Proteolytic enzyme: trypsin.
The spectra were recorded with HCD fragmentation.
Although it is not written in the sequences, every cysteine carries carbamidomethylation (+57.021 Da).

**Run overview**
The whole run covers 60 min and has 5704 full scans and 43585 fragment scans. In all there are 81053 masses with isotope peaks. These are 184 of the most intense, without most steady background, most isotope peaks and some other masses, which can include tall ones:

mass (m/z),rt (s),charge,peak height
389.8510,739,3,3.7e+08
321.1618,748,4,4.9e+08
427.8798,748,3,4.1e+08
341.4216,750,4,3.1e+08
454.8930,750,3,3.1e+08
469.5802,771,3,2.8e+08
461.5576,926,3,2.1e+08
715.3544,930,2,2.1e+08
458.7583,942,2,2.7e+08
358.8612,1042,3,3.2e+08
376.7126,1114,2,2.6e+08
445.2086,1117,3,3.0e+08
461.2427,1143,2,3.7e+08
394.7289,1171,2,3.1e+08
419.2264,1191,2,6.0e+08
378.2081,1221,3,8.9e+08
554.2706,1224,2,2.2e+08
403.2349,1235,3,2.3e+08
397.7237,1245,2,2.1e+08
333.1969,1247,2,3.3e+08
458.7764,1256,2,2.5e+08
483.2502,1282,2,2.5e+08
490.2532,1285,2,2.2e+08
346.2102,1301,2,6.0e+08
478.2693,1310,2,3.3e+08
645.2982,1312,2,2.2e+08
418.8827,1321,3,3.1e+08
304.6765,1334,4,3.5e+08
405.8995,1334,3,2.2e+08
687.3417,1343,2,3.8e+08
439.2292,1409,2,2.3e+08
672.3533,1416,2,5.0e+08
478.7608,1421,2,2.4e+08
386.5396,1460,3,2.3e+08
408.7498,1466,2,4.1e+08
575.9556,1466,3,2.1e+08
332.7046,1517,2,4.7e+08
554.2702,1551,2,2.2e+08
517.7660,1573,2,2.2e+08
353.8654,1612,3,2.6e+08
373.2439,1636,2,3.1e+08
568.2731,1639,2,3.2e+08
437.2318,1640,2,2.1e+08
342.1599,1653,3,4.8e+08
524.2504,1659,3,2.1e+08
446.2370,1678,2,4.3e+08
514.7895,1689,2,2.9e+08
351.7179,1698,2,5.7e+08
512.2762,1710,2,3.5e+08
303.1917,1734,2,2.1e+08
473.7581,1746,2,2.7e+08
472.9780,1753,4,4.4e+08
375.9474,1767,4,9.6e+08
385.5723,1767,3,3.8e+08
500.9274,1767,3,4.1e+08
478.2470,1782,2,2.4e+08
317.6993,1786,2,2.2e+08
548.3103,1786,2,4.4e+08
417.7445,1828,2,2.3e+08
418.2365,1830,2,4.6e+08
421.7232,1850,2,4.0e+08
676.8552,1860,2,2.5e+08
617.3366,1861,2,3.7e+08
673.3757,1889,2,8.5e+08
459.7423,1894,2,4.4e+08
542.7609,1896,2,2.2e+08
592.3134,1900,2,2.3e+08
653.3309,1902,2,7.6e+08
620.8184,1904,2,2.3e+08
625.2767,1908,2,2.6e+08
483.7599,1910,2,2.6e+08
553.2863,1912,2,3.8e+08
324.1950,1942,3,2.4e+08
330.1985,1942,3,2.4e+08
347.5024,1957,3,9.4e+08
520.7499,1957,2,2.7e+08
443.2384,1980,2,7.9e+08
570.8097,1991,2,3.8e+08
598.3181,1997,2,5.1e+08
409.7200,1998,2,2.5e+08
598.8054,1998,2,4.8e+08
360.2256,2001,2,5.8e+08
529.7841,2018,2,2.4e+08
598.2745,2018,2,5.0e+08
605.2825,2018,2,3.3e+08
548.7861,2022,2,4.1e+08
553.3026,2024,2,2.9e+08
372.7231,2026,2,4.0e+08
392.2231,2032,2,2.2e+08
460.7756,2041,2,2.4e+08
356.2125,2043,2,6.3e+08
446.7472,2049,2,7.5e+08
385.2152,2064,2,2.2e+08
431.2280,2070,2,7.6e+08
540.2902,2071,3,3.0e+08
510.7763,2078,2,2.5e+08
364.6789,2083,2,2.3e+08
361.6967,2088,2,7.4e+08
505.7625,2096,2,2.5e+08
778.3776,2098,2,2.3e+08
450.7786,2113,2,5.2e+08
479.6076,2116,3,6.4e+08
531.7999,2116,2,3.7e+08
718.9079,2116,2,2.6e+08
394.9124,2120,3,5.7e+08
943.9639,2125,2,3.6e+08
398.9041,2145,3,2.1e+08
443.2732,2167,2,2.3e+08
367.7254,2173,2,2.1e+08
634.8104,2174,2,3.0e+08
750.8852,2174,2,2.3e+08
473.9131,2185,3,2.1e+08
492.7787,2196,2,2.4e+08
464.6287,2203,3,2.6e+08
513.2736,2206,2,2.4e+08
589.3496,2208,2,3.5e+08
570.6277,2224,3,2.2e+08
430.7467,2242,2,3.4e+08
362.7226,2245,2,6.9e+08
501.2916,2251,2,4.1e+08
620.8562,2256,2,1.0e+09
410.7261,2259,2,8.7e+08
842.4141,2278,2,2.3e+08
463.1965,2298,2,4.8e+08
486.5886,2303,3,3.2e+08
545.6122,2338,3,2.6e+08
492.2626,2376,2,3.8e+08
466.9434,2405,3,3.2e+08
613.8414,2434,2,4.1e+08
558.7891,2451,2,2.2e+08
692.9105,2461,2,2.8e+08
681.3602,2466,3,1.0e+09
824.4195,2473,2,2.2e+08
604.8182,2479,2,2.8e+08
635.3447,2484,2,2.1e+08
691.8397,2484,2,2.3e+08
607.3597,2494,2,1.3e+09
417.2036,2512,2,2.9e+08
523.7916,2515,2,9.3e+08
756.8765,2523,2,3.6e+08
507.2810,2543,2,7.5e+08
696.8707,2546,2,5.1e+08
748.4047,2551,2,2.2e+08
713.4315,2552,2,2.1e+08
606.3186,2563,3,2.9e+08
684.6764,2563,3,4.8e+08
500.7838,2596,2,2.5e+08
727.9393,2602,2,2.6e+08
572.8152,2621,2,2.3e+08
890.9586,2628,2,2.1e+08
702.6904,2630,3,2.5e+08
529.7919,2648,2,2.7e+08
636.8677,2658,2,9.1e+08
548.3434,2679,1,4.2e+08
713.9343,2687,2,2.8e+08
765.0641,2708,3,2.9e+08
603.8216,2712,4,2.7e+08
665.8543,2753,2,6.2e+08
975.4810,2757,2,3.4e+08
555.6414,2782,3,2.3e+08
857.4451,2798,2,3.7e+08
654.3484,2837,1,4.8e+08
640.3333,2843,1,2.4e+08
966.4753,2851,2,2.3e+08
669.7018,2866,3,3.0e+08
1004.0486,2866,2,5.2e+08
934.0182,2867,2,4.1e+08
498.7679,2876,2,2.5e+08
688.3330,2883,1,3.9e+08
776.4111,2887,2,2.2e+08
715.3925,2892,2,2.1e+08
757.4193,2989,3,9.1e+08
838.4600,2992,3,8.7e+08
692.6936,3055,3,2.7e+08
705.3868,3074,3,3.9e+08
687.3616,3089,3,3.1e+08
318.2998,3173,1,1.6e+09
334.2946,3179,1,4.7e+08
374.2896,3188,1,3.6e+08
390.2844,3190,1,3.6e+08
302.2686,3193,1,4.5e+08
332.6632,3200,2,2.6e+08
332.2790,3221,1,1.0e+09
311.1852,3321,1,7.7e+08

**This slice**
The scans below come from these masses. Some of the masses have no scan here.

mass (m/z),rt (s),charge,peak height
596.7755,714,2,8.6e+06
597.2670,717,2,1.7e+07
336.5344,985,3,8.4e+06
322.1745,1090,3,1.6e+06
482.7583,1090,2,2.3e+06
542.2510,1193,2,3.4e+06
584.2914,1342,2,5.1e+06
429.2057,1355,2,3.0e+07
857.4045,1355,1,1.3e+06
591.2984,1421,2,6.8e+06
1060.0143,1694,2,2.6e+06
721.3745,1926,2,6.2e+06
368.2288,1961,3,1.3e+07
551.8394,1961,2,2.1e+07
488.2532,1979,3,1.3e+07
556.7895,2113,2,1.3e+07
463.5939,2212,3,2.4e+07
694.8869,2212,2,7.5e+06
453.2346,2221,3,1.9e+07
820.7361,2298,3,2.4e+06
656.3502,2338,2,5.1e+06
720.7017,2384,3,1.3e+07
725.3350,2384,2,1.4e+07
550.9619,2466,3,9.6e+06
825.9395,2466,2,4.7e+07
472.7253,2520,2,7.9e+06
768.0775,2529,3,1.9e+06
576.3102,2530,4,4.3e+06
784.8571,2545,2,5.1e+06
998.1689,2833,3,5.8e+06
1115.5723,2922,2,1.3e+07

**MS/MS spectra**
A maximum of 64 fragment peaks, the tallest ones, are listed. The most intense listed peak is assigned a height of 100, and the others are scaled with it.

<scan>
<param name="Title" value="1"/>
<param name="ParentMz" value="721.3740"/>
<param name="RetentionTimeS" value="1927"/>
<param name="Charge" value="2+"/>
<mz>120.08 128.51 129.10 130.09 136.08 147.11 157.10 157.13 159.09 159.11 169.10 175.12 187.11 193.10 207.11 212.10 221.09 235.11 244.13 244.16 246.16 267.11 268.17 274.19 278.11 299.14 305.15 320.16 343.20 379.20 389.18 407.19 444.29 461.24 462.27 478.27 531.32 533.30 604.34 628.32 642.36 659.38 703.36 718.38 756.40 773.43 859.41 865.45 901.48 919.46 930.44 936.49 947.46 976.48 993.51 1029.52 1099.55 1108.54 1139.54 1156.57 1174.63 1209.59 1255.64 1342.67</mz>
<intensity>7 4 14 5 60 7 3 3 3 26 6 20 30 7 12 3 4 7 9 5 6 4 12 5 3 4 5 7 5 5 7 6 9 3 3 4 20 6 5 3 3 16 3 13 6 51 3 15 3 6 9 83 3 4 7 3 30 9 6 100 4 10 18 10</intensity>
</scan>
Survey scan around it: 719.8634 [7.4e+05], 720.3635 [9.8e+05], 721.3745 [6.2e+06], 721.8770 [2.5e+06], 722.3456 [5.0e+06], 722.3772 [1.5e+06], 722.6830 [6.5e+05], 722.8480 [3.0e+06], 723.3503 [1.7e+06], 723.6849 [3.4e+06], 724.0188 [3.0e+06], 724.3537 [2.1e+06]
Annotation:
y1 +R: 175.12
y2 +V: 274.19
y4 +GL: 444.29
y5 +S: 531.32
y6 +Q: 659.38
y7 +N: 773.43
y8 +Y: 936.49
y9 +Y: 1099.55
y10 +G: 1156.57
y11 +V: 1255.64
y11++: 628.32
y12 +S: 1342.67
b2 +VS: 187.11
b4 +VG: 343.20
y6-NH3: 642.36
y7-NH3: 756.40
y8-NH3: 919.46
y10-NH3: 1139.54
b2-H2O: 169.10
b3-H2O: 268.17
a2: 159.11
internal-VG-CO: 129.10
internal-VG: 157.10
internal-GY-CO: 193.10
internal-GY: 221.09
internal-SVG: 244.13
internal-YN: 278.11
internal-VGY: 320.16
internal-SVGY: 407.19
immonium Y: 136.08
Candidates:
1) VSVGYYNQSGLVR 99%

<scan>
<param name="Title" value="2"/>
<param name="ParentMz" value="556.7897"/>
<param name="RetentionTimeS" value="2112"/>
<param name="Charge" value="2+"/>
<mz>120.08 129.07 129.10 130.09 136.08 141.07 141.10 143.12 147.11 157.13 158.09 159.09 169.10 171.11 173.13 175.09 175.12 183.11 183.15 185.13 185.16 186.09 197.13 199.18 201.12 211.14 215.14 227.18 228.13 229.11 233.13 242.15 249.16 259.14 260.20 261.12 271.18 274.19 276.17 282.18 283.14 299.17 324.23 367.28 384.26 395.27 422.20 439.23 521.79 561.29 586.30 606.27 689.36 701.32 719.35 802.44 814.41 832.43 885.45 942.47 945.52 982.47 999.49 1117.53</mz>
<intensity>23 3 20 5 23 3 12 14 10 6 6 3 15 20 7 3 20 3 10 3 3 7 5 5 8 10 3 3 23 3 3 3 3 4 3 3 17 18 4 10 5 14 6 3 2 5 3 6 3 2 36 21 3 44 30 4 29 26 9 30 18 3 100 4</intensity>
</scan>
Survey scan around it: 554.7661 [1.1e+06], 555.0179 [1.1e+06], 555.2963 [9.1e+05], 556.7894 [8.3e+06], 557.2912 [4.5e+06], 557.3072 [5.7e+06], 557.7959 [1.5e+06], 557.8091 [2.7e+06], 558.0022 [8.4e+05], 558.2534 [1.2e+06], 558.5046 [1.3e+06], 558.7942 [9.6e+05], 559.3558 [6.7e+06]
Annotation:
y1 +R: 175.12
y2 +T: 276.17
y3 +Y: 439.23
y4 +F: 586.30
y5 +D: 701.32
y6 +I: 814.41
y7 +A: 885.45
y8 +G: 942.47
y9 +G: 999.49
b2 +IG: 171.11
b3 +G: 228.13
b4 +A: 299.17
y1-NH3: 158.09
y2-NH3: 259.14
y3-NH3: 422.20
y9-NH3: 982.47
a2: 143.12
a4: 271.18
internal-GA: 129.07
internal-AI-CO: 157.13
internal-AI: 185.13
internal-GGA: 186.09
internal-GAI: 242.15
immonium F: 120.08
immonium Y: 136.08
Candidates:
1) IGGAIDFYTR 99%

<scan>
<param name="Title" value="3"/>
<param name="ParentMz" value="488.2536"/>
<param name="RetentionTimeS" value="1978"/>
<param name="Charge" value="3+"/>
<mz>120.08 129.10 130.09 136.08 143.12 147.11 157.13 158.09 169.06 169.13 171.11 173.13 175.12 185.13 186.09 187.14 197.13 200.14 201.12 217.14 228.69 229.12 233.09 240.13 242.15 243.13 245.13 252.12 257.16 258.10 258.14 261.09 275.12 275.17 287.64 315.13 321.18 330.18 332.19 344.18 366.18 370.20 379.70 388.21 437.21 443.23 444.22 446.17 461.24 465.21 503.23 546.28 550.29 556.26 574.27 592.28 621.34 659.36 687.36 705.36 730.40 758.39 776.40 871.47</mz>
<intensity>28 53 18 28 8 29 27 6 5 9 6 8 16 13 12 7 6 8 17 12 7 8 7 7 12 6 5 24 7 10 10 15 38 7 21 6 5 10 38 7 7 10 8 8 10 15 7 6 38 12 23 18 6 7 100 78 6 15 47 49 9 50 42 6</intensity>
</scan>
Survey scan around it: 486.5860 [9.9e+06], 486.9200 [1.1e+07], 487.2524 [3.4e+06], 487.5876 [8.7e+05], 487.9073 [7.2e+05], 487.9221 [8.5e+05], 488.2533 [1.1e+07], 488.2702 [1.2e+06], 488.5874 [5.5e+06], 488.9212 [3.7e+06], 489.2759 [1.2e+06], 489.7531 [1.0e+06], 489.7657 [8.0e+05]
Annotation:
y1 +K: 147.11
y2 +Q: 275.17
y3 +G: 332.19
y4 +E: 461.24
y5 +M: 592.28
y6 +L: 705.36
y7 +A: 776.40
b2 +HH: 275.12
b3 +I: 388.21
b4 +D: 503.23
b4++: 252.12
b5 +A: 574.27
b5++: 287.64
b6 +L: 687.36
b6++: 344.18
b7 +A: 758.39
b7++: 379.70
b8 +L: 871.47
y1-H2O: 129.10
y1-NH3: 130.09
y2-H2O: 257.16
y2-NH3: 258.14
y4-H2O: 443.23
b3-H2O: 370.20
b5-H2O: 556.26
a5: 546.28
a6: 659.36
a7: 730.40
internal-AL-CO: 157.13
internal-GQ-CO: 158.09
internal-AL: 185.13
internal-GQ: 186.09
internal-ID-CO: 201.12
internal-LM-CO: 217.14
internal-ID: 229.12
internal-ME-CO: 233.09
internal-LM: 245.13
internal-ME: 261.09
internal-EGQ: 315.13
internal-HID: 366.18
internal-HIDA: 437.21
internal-MEGQ: 446.17
Candidates:
1) HHIDALALMEGQK 99%

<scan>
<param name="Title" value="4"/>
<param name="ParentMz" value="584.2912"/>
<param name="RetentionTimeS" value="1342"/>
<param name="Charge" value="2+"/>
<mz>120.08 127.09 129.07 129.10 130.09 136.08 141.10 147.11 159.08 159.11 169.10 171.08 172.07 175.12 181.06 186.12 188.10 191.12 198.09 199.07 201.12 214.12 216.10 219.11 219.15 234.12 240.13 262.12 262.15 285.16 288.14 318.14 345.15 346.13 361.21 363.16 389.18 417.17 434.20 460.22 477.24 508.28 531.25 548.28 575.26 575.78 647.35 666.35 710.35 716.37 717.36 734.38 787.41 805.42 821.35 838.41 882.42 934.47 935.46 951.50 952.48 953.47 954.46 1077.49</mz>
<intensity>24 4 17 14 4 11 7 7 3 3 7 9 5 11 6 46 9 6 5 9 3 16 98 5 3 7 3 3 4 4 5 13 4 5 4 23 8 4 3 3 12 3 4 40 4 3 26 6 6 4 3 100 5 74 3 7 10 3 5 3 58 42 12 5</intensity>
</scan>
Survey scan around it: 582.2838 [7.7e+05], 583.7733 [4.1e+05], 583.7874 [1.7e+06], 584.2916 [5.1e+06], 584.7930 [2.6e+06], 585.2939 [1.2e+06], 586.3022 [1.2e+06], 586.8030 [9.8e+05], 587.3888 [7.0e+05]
Annotation:
y1 +R: 175.12
y2 +S: 262.15
y4 +NT: 477.24
y5 +A: 548.28
y6 +V: 647.35
y7 +S: 734.38
y8 +A: 805.42
y9 +F: 952.48
b2 +TN: 216.10
b3 +F: 363.16
b4 +A: 434.20
y4-NH3: 460.22
y5-NH3: 531.25
y7-H2O: 716.37
y7-NH3: 717.36
y8-H2O: 787.41
y9-H2O: 934.47
y9-NH3: 935.46
b2-H2O: 198.09
b2-NH3: 199.07
b3-H2O: 345.15
b4-NH3: 417.17
a2: 188.10
precursor-NH3++: 575.78
internal-AS: 159.08
internal-FA-CO: 191.12
internal-FA: 219.11
internal-NF-CO: 234.12
internal-NF: 262.12
internal-VAN: 285.16
immonium F: 120.08
Candidates:
1) TNFASVANTSR 95%

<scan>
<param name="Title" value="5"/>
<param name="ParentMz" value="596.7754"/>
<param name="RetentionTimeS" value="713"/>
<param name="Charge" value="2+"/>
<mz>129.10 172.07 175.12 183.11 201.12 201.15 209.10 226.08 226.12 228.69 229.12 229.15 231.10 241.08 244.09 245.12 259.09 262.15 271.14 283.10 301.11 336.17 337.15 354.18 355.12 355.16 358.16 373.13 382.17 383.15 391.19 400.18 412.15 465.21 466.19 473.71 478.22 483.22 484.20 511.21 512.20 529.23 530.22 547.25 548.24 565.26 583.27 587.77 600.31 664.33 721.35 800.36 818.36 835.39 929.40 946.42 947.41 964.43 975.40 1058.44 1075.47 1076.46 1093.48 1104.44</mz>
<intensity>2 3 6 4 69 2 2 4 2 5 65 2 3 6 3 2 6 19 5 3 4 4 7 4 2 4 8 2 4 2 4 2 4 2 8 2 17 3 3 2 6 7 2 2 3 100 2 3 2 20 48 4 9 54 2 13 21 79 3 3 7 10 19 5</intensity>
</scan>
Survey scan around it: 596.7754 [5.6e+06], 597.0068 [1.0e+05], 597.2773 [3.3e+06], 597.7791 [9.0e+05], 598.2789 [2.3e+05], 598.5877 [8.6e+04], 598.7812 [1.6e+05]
Annotation:
y1 +R: 175.12
y2 +S: 262.15
y3 +E: 391.19
y4 +S: 478.22
y5 +S: 565.26
y6 +V: 664.33
y7 +G: 721.35
y8 +N: 835.39
y9 +E: 964.43
y10 +E: 1093.48
y10++: 547.25
b2 +VE: 229.12
b3 +E: 358.16
b5 +NG: 529.23
y2-NH3: 245.12
y8-NH3: 818.36
y9-H2O: 946.42
y9-NH3: 947.41
y9-H2O++: 473.71
y10-H2O: 1075.47
y10-NH3: 1076.46
b5-NH3: 512.20
a2: 201.12
precursor-H2O++: 587.77
internal-NG: 172.07
internal-EN-H2O: 226.08
internal-EE-CO: 231.10
internal-EE-H2O: 241.08
internal-EN: 244.09
internal-EE: 259.09
internal-NGV: 271.14
internal-ENG-H2O: 283.10
internal-ENG: 301.11
internal-EEN: 373.13
internal-ENGV: 400.18
Candidates:
1) VEENGVSSESR 99%

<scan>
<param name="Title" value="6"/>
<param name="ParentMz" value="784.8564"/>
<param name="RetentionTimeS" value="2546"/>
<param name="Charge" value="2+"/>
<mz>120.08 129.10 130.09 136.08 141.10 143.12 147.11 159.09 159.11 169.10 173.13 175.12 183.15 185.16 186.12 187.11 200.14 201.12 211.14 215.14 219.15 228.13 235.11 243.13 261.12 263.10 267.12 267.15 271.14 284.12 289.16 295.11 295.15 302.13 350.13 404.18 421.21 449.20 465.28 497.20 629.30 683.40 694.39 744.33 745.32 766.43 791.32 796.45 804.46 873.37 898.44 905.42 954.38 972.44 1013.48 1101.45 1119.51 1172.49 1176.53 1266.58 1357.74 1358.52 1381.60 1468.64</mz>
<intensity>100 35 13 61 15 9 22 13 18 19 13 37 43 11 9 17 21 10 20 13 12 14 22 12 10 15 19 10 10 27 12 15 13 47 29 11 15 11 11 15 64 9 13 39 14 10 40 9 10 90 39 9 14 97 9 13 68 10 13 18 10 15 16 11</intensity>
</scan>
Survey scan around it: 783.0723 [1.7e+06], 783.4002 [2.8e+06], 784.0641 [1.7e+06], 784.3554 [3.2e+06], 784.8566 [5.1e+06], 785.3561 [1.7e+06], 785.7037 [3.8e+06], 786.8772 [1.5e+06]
Annotation:
y1 +R: 175.12
y5: 629.30
y6 +D: 744.33
y7 +E: 873.37
y8 +V: 972.44
y9 +F: 1119.51
y10 +F: 1266.58
y11 +D: 1381.60
y12 +S: 1468.64
b2 +VS: 187.11
b3 +D: 302.13
b4 +F: 449.20
b2-H2O: 169.10
b3-H2O: 284.12
a2: 159.11
a4: 421.21
internal-DF-CO: 235.11
internal-DF: 263.10
internal-FF-CO: 267.15
internal-FF: 295.15
internal-SDF: 350.13
internal-SDFF: 497.20
immonium F: 120.08
immonium Y: 136.08
Candidates:
1) VSDFFVEDGSYFR via the M+1 peak 99%

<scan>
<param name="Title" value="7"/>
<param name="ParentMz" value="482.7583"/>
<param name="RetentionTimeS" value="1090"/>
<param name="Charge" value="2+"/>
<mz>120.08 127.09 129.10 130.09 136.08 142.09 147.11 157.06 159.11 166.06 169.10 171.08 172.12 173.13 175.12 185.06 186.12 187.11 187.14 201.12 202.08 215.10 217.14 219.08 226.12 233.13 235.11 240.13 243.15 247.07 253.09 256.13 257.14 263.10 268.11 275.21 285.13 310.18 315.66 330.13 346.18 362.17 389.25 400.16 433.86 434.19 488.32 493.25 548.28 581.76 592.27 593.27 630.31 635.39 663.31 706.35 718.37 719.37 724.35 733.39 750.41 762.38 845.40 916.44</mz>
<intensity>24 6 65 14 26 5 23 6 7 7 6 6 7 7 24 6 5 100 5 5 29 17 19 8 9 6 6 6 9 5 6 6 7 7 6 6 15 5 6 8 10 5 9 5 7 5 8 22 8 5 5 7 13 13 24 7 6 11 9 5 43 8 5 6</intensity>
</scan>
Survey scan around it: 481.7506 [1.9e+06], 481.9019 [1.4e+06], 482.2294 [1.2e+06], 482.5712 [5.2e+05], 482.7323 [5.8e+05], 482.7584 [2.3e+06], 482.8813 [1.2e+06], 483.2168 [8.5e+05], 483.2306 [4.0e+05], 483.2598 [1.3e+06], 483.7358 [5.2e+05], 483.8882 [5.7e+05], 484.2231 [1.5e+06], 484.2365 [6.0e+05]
Annotation:
y1 +K: 147.11
y2 +K: 275.21
y3 +N: 389.25
y4 +V: 488.32
y5 +F: 635.39
y6 +D: 750.41
b2 +DV: 215.10
b3 +D: 330.13
y1-H2O: 129.10
y1-NH3: 130.09
y6-NH3: 733.39
a2: 187.11
internal-VDF: 362.17
immonium F: 120.08
Candidates:
1) DVDFVNKK 95%

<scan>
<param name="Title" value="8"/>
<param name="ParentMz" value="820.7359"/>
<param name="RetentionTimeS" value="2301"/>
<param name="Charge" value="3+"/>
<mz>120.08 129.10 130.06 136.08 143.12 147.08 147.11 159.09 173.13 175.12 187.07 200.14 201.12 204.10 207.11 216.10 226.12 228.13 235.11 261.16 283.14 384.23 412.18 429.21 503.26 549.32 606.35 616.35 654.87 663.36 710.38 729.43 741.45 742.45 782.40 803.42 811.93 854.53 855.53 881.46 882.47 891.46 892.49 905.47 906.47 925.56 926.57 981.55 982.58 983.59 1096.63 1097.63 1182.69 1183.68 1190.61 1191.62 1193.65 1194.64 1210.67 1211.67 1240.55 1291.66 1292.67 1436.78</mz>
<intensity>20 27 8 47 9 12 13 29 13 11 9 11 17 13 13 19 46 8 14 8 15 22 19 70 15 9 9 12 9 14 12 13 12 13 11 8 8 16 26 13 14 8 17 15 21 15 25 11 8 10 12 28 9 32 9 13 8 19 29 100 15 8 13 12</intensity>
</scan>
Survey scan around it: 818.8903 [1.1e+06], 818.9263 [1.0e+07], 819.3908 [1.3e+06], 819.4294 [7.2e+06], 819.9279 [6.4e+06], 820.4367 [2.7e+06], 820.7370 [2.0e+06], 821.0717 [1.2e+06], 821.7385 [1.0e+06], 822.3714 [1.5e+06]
Annotation:
y1 +K: 147.11
y2 +N: 261.16
y4 +NQ: 503.26
y5 +I: 616.35
y6 +L: 729.43
y7 +Y: 892.49
b5: 549.32
b6 +N: 663.36
y1-H2O: 129.10
a2: 143.12
immonium Y: 136.08
immonium W: 159.09
Candidates:
1) GIHQLNPSYENEWYLINQNK 90%

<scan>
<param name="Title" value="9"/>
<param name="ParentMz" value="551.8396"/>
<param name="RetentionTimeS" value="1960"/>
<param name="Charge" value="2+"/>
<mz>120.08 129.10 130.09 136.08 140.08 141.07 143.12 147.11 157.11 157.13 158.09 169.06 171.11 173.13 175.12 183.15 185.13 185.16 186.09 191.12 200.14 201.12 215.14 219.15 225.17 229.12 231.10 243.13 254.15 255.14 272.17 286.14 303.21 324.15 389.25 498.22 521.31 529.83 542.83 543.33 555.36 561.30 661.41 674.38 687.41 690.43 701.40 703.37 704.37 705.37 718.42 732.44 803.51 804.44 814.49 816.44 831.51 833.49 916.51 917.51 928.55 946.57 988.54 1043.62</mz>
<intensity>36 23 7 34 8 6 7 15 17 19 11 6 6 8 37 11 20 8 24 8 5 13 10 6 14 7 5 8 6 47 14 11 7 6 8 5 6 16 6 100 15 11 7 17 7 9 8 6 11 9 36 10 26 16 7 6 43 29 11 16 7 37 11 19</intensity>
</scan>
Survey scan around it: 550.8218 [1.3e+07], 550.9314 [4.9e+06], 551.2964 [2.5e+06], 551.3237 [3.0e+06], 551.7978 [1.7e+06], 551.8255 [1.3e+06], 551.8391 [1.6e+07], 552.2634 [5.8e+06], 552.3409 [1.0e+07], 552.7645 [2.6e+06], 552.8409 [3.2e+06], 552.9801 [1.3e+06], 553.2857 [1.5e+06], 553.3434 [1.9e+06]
Annotation:
y1 +R: 175.12
y2 +P: 272.17
y5 +LYL: 661.41
y6 +A: 732.44
y7 +T: 833.49
y8 +I: 946.57
b5: 555.36
b6 +Y: 718.42
b7 +L: 831.51
b8 +P: 928.55
y1-H2O: 157.11
y1-NH3: 158.09
y2-NH3: 255.14
b6-NH3: 701.40
b7-NH3: 814.49
a6: 690.43
precursor-H2O++: 542.83
precursor-NH3++: 543.33
internal-AL-CO: 157.13
internal-AL: 185.13
internal-IT: 215.14
immonium Y: 136.08
Candidates:
1) RITALYLPR 99%

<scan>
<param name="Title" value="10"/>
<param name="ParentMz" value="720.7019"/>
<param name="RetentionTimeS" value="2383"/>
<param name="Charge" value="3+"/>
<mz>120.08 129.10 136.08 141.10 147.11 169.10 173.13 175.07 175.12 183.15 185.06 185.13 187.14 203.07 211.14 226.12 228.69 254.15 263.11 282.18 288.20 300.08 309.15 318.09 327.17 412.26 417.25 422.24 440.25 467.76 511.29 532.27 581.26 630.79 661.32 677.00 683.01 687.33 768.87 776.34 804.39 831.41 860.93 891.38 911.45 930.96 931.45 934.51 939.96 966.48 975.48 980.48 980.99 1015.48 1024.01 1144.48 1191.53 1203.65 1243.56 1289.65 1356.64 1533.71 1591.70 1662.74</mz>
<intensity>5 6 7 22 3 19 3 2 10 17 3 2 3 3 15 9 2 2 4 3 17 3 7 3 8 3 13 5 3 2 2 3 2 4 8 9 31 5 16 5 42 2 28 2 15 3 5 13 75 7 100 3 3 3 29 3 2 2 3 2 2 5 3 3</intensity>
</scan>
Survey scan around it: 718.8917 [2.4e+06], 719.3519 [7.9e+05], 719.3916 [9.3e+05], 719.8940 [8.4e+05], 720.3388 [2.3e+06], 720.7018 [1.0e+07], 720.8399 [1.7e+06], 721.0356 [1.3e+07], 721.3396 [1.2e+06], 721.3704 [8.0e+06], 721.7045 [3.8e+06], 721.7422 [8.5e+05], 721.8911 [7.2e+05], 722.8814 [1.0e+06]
Annotation:
y1 +R: 175.12
y2 +L: 288.20
y3 +E: 417.25
y4 +D: 532.27
y5 +E: 661.32
y6 +D: 776.34
y9++ +NRD: 581.26
y10++ +V: 630.79
y11++ +L: 687.33
y12++ +Y: 768.87
y13++ +A: 804.39
y14++ +I: 860.93
y15++ +T: 911.45
y16++ +G: 939.96
y17++ +A: 975.48
y18++ +P: 1024.01
y18+++: 683.01
b2 +LP: 211.14
b3 +A: 282.18
b5 +GT: 440.25
y9-NH3: 1144.48
y10-NH3: 1243.56
y11-NH3: 1356.64
y16-H2O++: 930.96
y16-NH3++: 931.45
y17-H2O++: 966.48
b5-H2O: 422.24
a2: 183.15
a5: 412.26
internal-PA-CO: 141.10
internal-PA: 169.10
internal-IA: 185.13
internal-PAG: 226.12
internal-PAGT: 327.17
internal-PAGTIA: 511.29
immonium Y: 136.08
Candidates:
1) LPAGTIAYLVNRDDEDELR 99%

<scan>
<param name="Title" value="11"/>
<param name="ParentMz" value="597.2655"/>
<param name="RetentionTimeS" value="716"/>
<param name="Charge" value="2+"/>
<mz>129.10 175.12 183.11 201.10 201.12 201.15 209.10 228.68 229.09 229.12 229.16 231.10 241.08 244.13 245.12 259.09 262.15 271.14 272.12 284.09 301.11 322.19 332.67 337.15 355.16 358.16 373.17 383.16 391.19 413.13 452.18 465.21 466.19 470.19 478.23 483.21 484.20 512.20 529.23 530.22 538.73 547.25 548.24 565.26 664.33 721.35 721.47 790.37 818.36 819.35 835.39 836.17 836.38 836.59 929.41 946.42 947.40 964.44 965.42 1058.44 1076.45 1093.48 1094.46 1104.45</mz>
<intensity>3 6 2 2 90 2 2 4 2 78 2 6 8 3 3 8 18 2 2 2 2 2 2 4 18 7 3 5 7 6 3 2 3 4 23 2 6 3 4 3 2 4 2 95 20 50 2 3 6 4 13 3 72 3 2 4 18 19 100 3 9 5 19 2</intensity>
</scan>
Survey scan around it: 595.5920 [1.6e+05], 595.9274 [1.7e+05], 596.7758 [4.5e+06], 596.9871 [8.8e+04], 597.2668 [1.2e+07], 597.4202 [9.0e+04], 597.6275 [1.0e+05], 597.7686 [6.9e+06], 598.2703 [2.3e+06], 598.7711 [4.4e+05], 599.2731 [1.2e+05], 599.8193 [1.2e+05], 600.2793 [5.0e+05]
Relative to scan 5, the neutral mass is about 0.98 Da heavier. Recurring here: scan 5's b3, y1, y2, y3, y4, y5, y6 and y7. Shifted by that mass: scan 5's y8 to 836.38, y9 to 965.42, y10 to 1094.46.
Annotation:
y1 +R: 175.12
y2 +S: 262.15
y3 +E: 391.19
y4 +S: 478.23
y5 +S: 565.26
y6 +V: 664.33
y6++: 332.67
y7 +G: 721.35
y8 +N(deam): 836.38
y9 +E: 965.42
y9++: 483.21
y10 +E: 1094.46
b2 +VE: 229.12
b3 +E: 358.16
y2-NH3: 245.12
y5-H2O: 547.25
y8-H2O: 818.36
y8-NH3: 819.35
y9-H2O: 947.40
y10-H2O: 1076.45
y10-H2O++: 538.73
b5-H2O: 512.20
a2: 201.12
internal-EE-CO: 231.10
internal-EE-H2O: 241.08
internal-GVS: 244.13
internal-EE: 259.09
internal-N(deam)GV: 272.12
Candidates:
1) VEEN(deam)GVSSESR 99%

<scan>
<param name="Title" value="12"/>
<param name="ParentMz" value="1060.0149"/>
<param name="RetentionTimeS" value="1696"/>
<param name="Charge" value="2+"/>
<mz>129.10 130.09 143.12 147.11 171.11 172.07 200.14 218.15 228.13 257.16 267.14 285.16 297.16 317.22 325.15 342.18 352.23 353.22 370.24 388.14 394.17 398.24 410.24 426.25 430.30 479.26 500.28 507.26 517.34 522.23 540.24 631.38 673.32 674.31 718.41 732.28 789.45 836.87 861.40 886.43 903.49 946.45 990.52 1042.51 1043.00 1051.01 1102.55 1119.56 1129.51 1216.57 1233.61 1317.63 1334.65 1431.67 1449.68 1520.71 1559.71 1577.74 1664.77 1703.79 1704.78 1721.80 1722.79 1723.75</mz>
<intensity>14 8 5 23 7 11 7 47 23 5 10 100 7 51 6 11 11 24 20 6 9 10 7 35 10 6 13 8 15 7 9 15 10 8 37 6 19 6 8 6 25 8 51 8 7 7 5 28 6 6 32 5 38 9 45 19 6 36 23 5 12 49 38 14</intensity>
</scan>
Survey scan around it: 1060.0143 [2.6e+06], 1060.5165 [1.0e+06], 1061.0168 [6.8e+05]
Annotation:
y1 +K: 147.11
y2 +A: 218.15
y3 +V: 317.22
y4 +I: 430.30
y5 +S: 517.34
y6 +N: 631.38
y7 +S: 718.41
y8 +A: 789.45
y9 +N: 903.49
y10 +S: 990.52
y11 +E: 1119.56
y12 +N: 1233.61
y13 +T: 1334.65
y14 +D: 1449.68
y15 +A: 1520.71
y16 +G: 1577.74
y17 +S: 1664.77
y18 +G: 1721.80
y18++: 861.40
y20++ +GL: 946.45
b2 +IN: 228.13
b3 +G: 285.16
b4 +L: 398.24
b10: 886.43
b12 +NE: 1129.51
y1-H2O: 129.10
y1-NH3: 130.09
y11-NH3: 1102.55
y13-NH3: 1317.63
y14-H2O: 1431.67
y18-H2O: 1703.79
y18-NH3: 1704.78
b3-H2O: 267.14
a2: 200.14
a3: 257.16
a4: 370.24
precursor-H2O++: 1051.01
internal-GL-CO: 143.12
internal-GL: 171.11
internal-NG: 172.07
internal-NGLG: 342.18
Candidates:
1) INGLGSGADTNESNASNSIVAK 99%

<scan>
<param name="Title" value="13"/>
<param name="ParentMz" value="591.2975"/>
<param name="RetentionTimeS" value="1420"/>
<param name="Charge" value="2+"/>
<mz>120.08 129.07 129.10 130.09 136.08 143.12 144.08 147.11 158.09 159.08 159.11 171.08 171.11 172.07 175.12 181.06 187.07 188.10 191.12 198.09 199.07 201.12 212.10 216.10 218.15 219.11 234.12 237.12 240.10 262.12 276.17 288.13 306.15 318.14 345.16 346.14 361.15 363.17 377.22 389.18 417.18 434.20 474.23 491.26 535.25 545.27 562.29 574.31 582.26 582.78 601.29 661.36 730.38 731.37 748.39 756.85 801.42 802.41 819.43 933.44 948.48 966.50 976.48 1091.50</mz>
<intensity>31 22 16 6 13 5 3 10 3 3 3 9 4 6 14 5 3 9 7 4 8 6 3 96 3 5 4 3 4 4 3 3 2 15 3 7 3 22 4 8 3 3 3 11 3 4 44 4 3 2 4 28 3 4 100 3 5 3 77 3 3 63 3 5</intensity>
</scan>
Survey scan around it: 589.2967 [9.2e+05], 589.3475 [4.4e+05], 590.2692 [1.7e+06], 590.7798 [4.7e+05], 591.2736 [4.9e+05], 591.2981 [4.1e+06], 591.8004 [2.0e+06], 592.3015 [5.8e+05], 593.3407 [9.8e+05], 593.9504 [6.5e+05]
Annotation: none made
Candidates: unassigned

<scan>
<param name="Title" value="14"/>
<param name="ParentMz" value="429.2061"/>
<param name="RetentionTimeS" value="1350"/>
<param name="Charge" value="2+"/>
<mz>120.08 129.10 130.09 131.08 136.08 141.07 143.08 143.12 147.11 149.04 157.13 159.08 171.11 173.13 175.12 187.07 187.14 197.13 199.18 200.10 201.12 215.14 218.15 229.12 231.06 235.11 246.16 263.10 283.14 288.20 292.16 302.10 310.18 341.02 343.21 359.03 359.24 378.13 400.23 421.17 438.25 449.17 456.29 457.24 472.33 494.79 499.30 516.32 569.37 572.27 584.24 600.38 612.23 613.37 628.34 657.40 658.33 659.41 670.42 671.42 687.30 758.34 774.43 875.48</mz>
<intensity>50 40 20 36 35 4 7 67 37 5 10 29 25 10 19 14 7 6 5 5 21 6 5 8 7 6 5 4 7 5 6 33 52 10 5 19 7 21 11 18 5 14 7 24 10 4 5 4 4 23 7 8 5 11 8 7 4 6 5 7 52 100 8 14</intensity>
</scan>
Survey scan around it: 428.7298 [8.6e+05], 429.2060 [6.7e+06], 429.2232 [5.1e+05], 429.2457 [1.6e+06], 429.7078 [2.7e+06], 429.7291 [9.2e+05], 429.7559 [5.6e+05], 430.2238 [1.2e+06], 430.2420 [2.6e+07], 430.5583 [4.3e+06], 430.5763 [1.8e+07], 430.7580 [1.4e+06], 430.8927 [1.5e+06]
Annotation:
y1 +K: 147.11
y2 +Y: 310.18
y3 +F: 457.24
y4 +D: 572.27
y5 +D: 687.30
y6 +A: 758.34
b2 +VA: 171.11
y1-H2O: 129.10
y1-NH3: 130.09
y2-H2O: 292.16
a2: 143.12
internal-AD-CO: 159.08
internal-AD: 187.07
internal-DD: 231.06
internal-DF-CO: 235.11
internal-DF: 263.10
internal-ADD: 302.10
internal-DDF: 378.13
internal-ADDF: 449.17
immonium F: 120.08
immonium Y: 136.08
Candidates:
1) VADDFYK 99%

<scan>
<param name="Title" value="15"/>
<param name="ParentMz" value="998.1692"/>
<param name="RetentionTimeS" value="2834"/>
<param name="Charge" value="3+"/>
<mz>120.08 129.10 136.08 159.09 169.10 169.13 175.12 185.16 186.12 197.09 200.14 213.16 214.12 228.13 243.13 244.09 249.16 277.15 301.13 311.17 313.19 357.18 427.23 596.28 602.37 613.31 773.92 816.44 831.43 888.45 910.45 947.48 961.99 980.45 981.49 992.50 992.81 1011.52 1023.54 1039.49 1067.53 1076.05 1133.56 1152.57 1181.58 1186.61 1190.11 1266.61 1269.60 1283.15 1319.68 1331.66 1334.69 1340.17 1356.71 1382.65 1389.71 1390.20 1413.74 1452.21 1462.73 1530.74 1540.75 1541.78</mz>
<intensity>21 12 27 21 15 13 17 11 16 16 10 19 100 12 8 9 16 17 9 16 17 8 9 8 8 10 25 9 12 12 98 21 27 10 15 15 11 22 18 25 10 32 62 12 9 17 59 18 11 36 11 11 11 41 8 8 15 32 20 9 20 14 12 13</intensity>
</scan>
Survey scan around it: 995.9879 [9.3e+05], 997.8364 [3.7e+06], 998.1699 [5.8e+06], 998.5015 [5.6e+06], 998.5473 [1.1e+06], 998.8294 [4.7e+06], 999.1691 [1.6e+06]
Annotation:
y1 +R: 175.12
y5: 602.37
y8 +SYE: 981.49
y11 +PLQ: 1319.68
y13++ +RA: 773.92
y14++ +D: 831.43
y15++ +N: 888.45
y16++ +F: 961.99
y17++ +V: 1011.52
y18++ +E: 1076.05
y19++ +D: 1133.56
y20++ +L: 1190.11
y21++ +W: 1283.15
y22++ +N: 1340.17
y23++ +V: 1389.71
b2 +VN: 214.12
b3 +V: 313.19
b4 +N: 427.23
b5 +W: 613.31
y18-NH3++: 1067.53
y20-NH3++: 1181.58
y22-NH3++: 1331.66
b2-NH3: 197.09
b5-NH3: 596.28
a2: 186.12
internal-AP: 169.10
internal-IN-CO: 200.14
internal-IN: 228.13
internal-EL: 243.13
internal-NW: 301.13
immonium F: 120.08
immonium Y: 136.08
immonium W: 159.09
y23++ iso1: 1390.20
Candidates:
1) VNVNWLDEVFNDRAPLQSYELSINR via the M+1 peak 99%

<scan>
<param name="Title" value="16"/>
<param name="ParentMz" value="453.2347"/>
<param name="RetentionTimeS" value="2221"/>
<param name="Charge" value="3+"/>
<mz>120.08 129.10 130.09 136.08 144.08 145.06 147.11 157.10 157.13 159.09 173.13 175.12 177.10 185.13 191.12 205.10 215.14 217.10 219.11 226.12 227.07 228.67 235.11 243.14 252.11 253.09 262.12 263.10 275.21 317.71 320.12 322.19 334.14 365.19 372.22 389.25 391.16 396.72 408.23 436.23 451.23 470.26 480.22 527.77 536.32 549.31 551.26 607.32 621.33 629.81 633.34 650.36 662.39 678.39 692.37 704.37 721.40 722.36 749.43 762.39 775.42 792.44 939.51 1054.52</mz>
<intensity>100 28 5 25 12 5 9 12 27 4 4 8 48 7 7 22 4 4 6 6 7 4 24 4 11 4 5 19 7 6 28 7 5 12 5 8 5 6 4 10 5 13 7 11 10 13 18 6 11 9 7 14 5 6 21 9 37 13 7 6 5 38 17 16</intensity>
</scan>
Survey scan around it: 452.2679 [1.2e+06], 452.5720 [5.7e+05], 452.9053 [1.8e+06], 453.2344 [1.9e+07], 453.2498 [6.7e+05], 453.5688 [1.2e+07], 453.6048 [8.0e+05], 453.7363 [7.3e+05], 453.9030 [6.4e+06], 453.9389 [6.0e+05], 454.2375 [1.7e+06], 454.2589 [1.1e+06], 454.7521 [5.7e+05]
Annotation:
y1 +K: 147.11
y2 +K: 275.21
y3 +N: 389.25
y4 +F: 536.32
y5 +N: 650.36
y6 +A: 721.40
y7 +A: 792.44
y7++: 396.72
y8 +F: 939.51
y8++: 470.26
y9 +D: 1054.52
y9++: 527.77
y11++ +GF: 629.81
b2 +VG: 157.10
y1-NH3: 130.09
y3-NH3: 372.22
y5-NH3: 633.34
y6-NH3: 704.37
y7-NH3: 775.42
a2: 129.10
internal-GF-CO: 177.10
internal-FA-CO: 191.12
internal-GF: 205.10
internal-FA: 219.11
internal-FD-CO: 235.11
internal-NK: 243.14
internal-NF: 262.12
internal-FD: 263.10
internal-GFD: 320.12
internal-DFA: 334.14
immonium F: 120.08
Candidates:
1) VGFDFAANFNKK 99%

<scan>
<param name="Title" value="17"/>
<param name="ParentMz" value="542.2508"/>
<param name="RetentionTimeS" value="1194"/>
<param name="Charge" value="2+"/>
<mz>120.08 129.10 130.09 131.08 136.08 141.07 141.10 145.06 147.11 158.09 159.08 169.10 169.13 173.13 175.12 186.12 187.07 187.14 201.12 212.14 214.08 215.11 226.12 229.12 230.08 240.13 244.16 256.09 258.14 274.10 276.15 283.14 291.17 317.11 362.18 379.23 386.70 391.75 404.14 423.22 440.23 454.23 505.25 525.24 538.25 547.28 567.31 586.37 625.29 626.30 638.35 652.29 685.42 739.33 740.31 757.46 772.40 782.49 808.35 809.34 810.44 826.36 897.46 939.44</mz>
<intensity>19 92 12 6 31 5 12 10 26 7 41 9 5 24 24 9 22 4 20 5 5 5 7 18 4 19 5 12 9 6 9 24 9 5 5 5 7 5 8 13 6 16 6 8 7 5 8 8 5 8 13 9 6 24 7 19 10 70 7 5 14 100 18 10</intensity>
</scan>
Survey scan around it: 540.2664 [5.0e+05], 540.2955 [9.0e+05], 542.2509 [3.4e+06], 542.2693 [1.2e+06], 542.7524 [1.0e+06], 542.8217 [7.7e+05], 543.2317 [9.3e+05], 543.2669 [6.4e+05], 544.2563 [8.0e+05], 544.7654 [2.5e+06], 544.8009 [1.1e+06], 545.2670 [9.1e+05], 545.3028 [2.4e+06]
Annotation:
y1 +K: 147.11
y2 +E: 276.15
y3 +F: 423.22
y4 +D: 538.25
y5 +N: 652.29
y6 +S: 739.33
y7 +S: 826.36
y8 +I: 939.44
b2 +GS: 145.06
b3 +I: 258.14
b8: 808.35
y1-H2O: 129.10
y1-NH3: 130.09
y7-NH3: 809.34
b3-H2O: 240.13
internal-SND: 317.11
internal-SSND: 404.14
immonium F: 120.08
Candidates:
1) GSISSNDFEK 99%

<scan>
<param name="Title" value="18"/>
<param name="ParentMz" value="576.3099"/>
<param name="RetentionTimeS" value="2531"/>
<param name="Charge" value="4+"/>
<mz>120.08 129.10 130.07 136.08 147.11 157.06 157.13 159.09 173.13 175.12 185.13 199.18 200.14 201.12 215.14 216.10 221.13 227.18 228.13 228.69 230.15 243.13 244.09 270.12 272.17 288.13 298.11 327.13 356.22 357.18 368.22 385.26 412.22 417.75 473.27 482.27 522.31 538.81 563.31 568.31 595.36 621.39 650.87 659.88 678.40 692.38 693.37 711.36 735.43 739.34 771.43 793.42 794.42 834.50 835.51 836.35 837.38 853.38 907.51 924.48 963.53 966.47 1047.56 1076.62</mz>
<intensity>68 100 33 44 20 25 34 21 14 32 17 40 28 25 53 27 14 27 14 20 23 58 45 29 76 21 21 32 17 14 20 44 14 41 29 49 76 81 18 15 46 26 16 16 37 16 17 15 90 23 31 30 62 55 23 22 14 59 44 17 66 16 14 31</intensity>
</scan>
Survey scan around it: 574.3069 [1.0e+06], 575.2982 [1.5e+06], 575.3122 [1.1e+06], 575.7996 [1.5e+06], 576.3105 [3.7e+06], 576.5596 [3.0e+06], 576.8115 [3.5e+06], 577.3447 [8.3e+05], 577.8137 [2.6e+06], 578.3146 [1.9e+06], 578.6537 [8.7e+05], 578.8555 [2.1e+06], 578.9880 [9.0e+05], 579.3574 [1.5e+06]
Annotation:
y1 +R: 175.12
y2 +P: 272.17
y3 +L: 385.26
y4 +H: 522.31
y5 +V: 621.39
y6 +N: 735.43
y6++: 368.22
y7 +V: 834.50
y7++: 417.75
y8 +E: 963.53
y8++: 482.27
y9 +L: 1076.62
y9++: 538.81
y10++ +L: 595.36
y11++ +E: 659.88
y8-H2O++: 473.27
y11-H2O++: 650.87
b2-H2O: 298.11
b6-H2O: 739.34
b7-H2O: 853.38
b8-H2O: 966.47
a2: 288.13
internal-LL-CO: 199.18
internal-NL-CO: 200.14
internal-LE-CO: 215.14
internal-LL: 227.18
internal-NL: 228.13
internal-TK: 230.15
internal-LE: 243.13
internal-PDN: 327.13
internal-LEL: 356.22
internal-NLE: 357.18
immonium W: 159.09
Candidates:
1) EWTKPDNLELLEVNVHLPR 99%

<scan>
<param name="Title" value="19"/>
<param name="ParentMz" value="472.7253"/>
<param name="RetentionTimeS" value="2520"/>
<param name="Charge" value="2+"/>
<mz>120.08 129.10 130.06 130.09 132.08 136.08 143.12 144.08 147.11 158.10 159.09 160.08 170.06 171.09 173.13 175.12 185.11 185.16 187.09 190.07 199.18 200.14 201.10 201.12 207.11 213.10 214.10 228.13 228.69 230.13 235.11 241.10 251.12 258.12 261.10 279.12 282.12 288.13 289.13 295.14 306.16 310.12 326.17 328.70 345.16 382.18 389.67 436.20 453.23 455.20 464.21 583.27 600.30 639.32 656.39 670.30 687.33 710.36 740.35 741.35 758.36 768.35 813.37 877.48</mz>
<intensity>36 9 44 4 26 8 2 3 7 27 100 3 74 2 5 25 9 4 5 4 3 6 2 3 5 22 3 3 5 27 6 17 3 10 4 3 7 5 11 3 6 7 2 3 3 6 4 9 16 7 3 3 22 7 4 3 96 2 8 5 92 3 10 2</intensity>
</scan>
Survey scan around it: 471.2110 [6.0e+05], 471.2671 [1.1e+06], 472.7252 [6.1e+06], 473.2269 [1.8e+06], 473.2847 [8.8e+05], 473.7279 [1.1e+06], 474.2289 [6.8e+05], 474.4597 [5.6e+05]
Annotation:
y1 +R: 175.12
y2 +M: 306.16
y3 +F: 453.23
y4 +F: 600.30
y5 +S: 687.33
y6 +A: 758.36
b2 +WA: 258.12
b3 +S: 345.16
y2-NH3: 289.13
y3-NH3: 436.20
y4-NH3: 583.27
y5-NH3: 670.30
y6-H2O: 740.35
a2: 230.13
precursor-NH3++: 464.21
internal-SF-CO: 207.11
internal-SF: 235.11
internal-FM-CO: 251.12
internal-FM: 279.12
internal-FF: 295.14
internal-SFF: 382.18
immonium F: 120.08
immonium W: 159.09
Candidates:
1) WASFFMR 99%

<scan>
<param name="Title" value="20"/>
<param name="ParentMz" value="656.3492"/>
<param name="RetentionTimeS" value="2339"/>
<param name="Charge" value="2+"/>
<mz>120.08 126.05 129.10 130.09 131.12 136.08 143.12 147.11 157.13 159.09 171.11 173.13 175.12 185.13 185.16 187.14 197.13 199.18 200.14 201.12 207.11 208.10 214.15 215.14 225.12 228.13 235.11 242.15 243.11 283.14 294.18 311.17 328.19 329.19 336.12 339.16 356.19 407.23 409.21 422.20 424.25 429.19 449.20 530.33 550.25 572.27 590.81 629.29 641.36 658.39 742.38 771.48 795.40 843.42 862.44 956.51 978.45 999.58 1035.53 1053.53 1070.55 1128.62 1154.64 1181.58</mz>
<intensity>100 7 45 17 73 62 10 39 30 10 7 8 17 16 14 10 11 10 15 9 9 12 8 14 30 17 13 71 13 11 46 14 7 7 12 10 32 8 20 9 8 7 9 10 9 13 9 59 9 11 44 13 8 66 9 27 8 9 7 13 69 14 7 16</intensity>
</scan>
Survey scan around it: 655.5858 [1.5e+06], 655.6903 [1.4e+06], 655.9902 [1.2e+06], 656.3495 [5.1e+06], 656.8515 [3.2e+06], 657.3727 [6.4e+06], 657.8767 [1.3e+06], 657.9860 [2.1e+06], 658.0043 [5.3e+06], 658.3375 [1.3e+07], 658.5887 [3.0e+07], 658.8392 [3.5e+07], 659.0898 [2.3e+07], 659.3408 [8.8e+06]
Annotation:
y1 +K: 147.11
y2 +F: 294.18
y3 +D: 409.21
y4 +Y: 572.27
y5 +G: 629.29
y6 +L: 742.38
y7 +T: 843.42
y8 +L: 956.51
y9 +N: 1070.55
b2 +LQ: 242.15
b3 +N: 356.19
y1-H2O: 129.10
y1-NH3: 130.09
y9-NH3: 1053.53
y10-NH3: 1181.58
y10-H2O++: 590.81
b2-NH3: 225.12
b3-NH3: 339.16
a2: 214.15
internal-LG-CO: 143.12
internal-LG: 171.11
internal-LT-CO: 187.14
internal-LT-H2O: 197.13
internal-NL-CO: 200.14
internal-LT: 215.14
internal-NL: 228.13
internal-QN: 243.11
internal-GYD: 336.12
internal-LGYD: 449.20
immonium F: 120.08
immonium Y: 136.08
Candidates:
1) LQNLTLGYDFK 99%

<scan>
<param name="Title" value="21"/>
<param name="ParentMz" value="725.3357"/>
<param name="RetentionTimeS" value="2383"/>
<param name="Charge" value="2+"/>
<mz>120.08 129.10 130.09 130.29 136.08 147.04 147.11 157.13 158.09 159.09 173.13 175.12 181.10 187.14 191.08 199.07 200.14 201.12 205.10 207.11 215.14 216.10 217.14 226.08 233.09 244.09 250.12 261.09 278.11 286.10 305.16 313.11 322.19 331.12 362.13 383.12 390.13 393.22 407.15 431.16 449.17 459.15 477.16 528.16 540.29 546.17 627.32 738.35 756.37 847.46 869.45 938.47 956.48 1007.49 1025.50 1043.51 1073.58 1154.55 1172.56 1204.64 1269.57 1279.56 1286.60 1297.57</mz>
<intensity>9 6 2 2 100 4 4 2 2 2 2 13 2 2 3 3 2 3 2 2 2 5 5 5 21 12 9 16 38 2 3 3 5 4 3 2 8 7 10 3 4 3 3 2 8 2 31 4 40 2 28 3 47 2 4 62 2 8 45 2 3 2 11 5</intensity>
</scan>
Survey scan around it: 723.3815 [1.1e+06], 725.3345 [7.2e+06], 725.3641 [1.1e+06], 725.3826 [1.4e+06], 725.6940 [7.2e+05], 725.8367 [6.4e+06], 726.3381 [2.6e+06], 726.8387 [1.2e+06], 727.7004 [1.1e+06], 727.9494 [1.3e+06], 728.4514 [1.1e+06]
Annotation:
y1 +R: 175.12
y2 +F: 322.19
y3 +A: 393.22
y4 +F: 540.29
y5 +S: 627.32
y6 +E: 756.37
y7 +L: 869.45
y8 +S: 956.48
y9 +S: 1043.51
y10 +E: 1172.56
y11 +N: 1286.60
b2 +YN: 278.11
b3 +E: 407.15
y1-NH3: 158.09
y2-NH3: 305.16
y6-H2O: 738.35
y8-H2O: 938.47
y9-H2O: 1025.50
y10-H2O: 1154.55
y11-NH3: 1269.57
b2-NH3: 261.09
b3-NH3: 390.13
b4-NH3: 477.16
a2: 250.12
internal-SL-CO: 173.13
internal-SL: 201.12
internal-NE-CO: 216.10
internal-NE-H2O: 226.08
internal-NE: 244.09
internal-NES-H2O: 313.11
internal-NES: 331.12
immonium F: 120.08
immonium Y: 136.08
Candidates:
1) YNESSLESFAFR 99%

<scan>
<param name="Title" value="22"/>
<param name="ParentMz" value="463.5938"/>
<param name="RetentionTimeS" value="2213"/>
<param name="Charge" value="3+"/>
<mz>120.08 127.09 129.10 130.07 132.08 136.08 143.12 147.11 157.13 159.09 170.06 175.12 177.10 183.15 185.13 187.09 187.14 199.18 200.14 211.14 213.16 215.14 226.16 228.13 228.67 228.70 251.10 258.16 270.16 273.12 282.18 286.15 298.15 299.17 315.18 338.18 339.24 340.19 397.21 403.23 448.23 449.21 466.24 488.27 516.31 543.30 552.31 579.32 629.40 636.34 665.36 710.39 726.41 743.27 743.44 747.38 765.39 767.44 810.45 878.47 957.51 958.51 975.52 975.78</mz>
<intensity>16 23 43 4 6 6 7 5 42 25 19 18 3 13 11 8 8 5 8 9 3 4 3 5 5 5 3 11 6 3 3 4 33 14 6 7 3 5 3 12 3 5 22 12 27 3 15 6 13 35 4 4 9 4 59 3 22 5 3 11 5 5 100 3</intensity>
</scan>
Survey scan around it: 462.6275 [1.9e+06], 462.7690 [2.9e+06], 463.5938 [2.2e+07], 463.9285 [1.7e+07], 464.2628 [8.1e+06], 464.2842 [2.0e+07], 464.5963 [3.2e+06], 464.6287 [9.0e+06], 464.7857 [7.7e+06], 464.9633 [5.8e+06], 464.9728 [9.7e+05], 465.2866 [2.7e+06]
Annotation:
y1 +R: 175.12
y2 +Y: 338.18
y3 +Q: 466.24
y4 +L: 579.32
y5 +G: 636.34
y6 +E: 765.39
y7 +L: 878.47
y8 +P: 975.52
y8++: 488.27
y9++ +K: 552.31
b2 +VW: 286.15
b7: 810.45
y3-H2O: 448.23
y3-NH3: 449.21
y6-H2O: 747.38
y8-H2O: 957.51
y8-NH3: 958.51
y9-H2O++: 543.30
b7-NH3++: 397.21
a2: 258.16
internal-PL-CO: 183.15
internal-PL: 211.14
internal-KP: 226.16
internal-GLQ: 299.17
internal-WK: 315.18
internal-KPL: 339.24
internal-PLE: 340.19
immonium Y: 136.08
immonium W: 159.09
Candidates:
1) VWKPLEGLQYR 99%

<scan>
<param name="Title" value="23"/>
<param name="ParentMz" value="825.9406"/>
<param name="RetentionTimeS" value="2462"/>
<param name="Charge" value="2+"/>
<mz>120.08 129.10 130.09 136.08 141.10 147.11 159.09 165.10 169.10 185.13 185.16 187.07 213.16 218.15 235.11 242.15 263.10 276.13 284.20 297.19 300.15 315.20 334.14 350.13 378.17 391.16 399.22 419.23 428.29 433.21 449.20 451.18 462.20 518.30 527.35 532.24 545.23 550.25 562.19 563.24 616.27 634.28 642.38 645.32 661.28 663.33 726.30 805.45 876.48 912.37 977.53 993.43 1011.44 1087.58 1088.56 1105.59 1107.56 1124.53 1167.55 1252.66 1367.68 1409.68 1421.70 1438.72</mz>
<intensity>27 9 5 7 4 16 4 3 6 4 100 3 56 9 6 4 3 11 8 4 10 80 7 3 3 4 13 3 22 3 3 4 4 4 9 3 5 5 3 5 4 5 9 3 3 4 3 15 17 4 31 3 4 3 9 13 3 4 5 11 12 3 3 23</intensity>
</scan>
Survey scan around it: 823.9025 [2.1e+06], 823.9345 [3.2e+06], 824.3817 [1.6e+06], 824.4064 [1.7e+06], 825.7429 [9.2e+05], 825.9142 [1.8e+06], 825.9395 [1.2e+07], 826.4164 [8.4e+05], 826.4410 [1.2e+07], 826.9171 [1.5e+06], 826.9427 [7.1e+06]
Annotation:
y1 +K: 147.11
y2 +A: 218.15
y3 +P: 315.20
y4 +L: 428.29
y5 +V: 527.35
y6 +D: 642.38
y7 +Y: 805.45
y8 +A: 876.48
y9 +T: 977.53
y10 +Q: 1105.59
y11 +F: 1252.66
y12 +D: 1367.68
y13 +A: 1438.72
b2 +VI: 213.16
b3 +A: 284.20
b4 +D: 399.22
b10: 1124.53
y1-H2O: 129.10
y1-NH3: 130.09
y3-H2O: 297.19
y10-H2O: 1087.58
y10-NH3: 1088.56
y13-NH3: 1421.70
a2: 185.16
internal-PA-CO: 141.10
internal-PA: 169.10
internal-IA: 185.13
internal-AD: 187.07
internal-AY: 235.11
internal-DF: 263.10
internal-FQ: 276.13
internal-IAD: 300.15
internal-ADF: 334.14
internal-AYD: 350.13
internal-YDV: 378.17
internal-DFQ: 391.16
internal-AYDV: 449.20
internal-TAYD: 451.18
internal-ADFQ: 462.20
immonium F: 120.08
immonium Y: 136.08
Candidates:
1) VIADFQTAYDVLPAK 99%

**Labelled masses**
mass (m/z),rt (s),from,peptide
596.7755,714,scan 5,VEENGVSSESR
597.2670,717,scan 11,VEEN(deam)GVSSESR
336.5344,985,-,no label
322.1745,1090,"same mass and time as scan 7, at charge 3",DVDFVNKK
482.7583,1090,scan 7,DVDFVNKK
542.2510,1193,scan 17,GSISSNDFEK
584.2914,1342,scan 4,TNFASVANTSR
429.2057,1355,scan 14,VADDFYK
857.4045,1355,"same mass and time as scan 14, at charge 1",VADDFYK
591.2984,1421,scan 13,no label
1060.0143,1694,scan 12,INGLGSGADTNESNASNSIVAK
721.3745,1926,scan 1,VSVGYYNQSGLVR
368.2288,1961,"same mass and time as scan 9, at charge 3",RITALYLPR
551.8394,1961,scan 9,RITALYLPR
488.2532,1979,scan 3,HHIDALALMEGQK
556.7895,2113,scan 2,IGGAIDFYTR
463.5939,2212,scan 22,VWKPLEGLQYR
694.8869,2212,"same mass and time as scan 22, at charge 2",VWKPLEGLQYR
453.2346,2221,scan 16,VGFDFAANFNKK
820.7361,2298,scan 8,GIHQLNPSYENEWYLINQNK
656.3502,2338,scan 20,LQNLTLGYDFK
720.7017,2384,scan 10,LPAGTIAYLVNRDDEDELR
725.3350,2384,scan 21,YNESSLESFAFR
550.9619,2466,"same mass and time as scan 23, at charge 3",VIADFQTAYDVLPAK
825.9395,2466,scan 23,VIADFQTAYDVLPAK
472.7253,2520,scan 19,WASFFMR
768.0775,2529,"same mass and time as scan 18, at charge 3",EWTKPDNLELLEVNVHLPR
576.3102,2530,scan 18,EWTKPDNLELLEVNVHLPR
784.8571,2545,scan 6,VSDFFVEDGSYFR via the M+1 peak
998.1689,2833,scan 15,VNVNWLDEVFNDRAPLQSYELSINR via the M+1 peak
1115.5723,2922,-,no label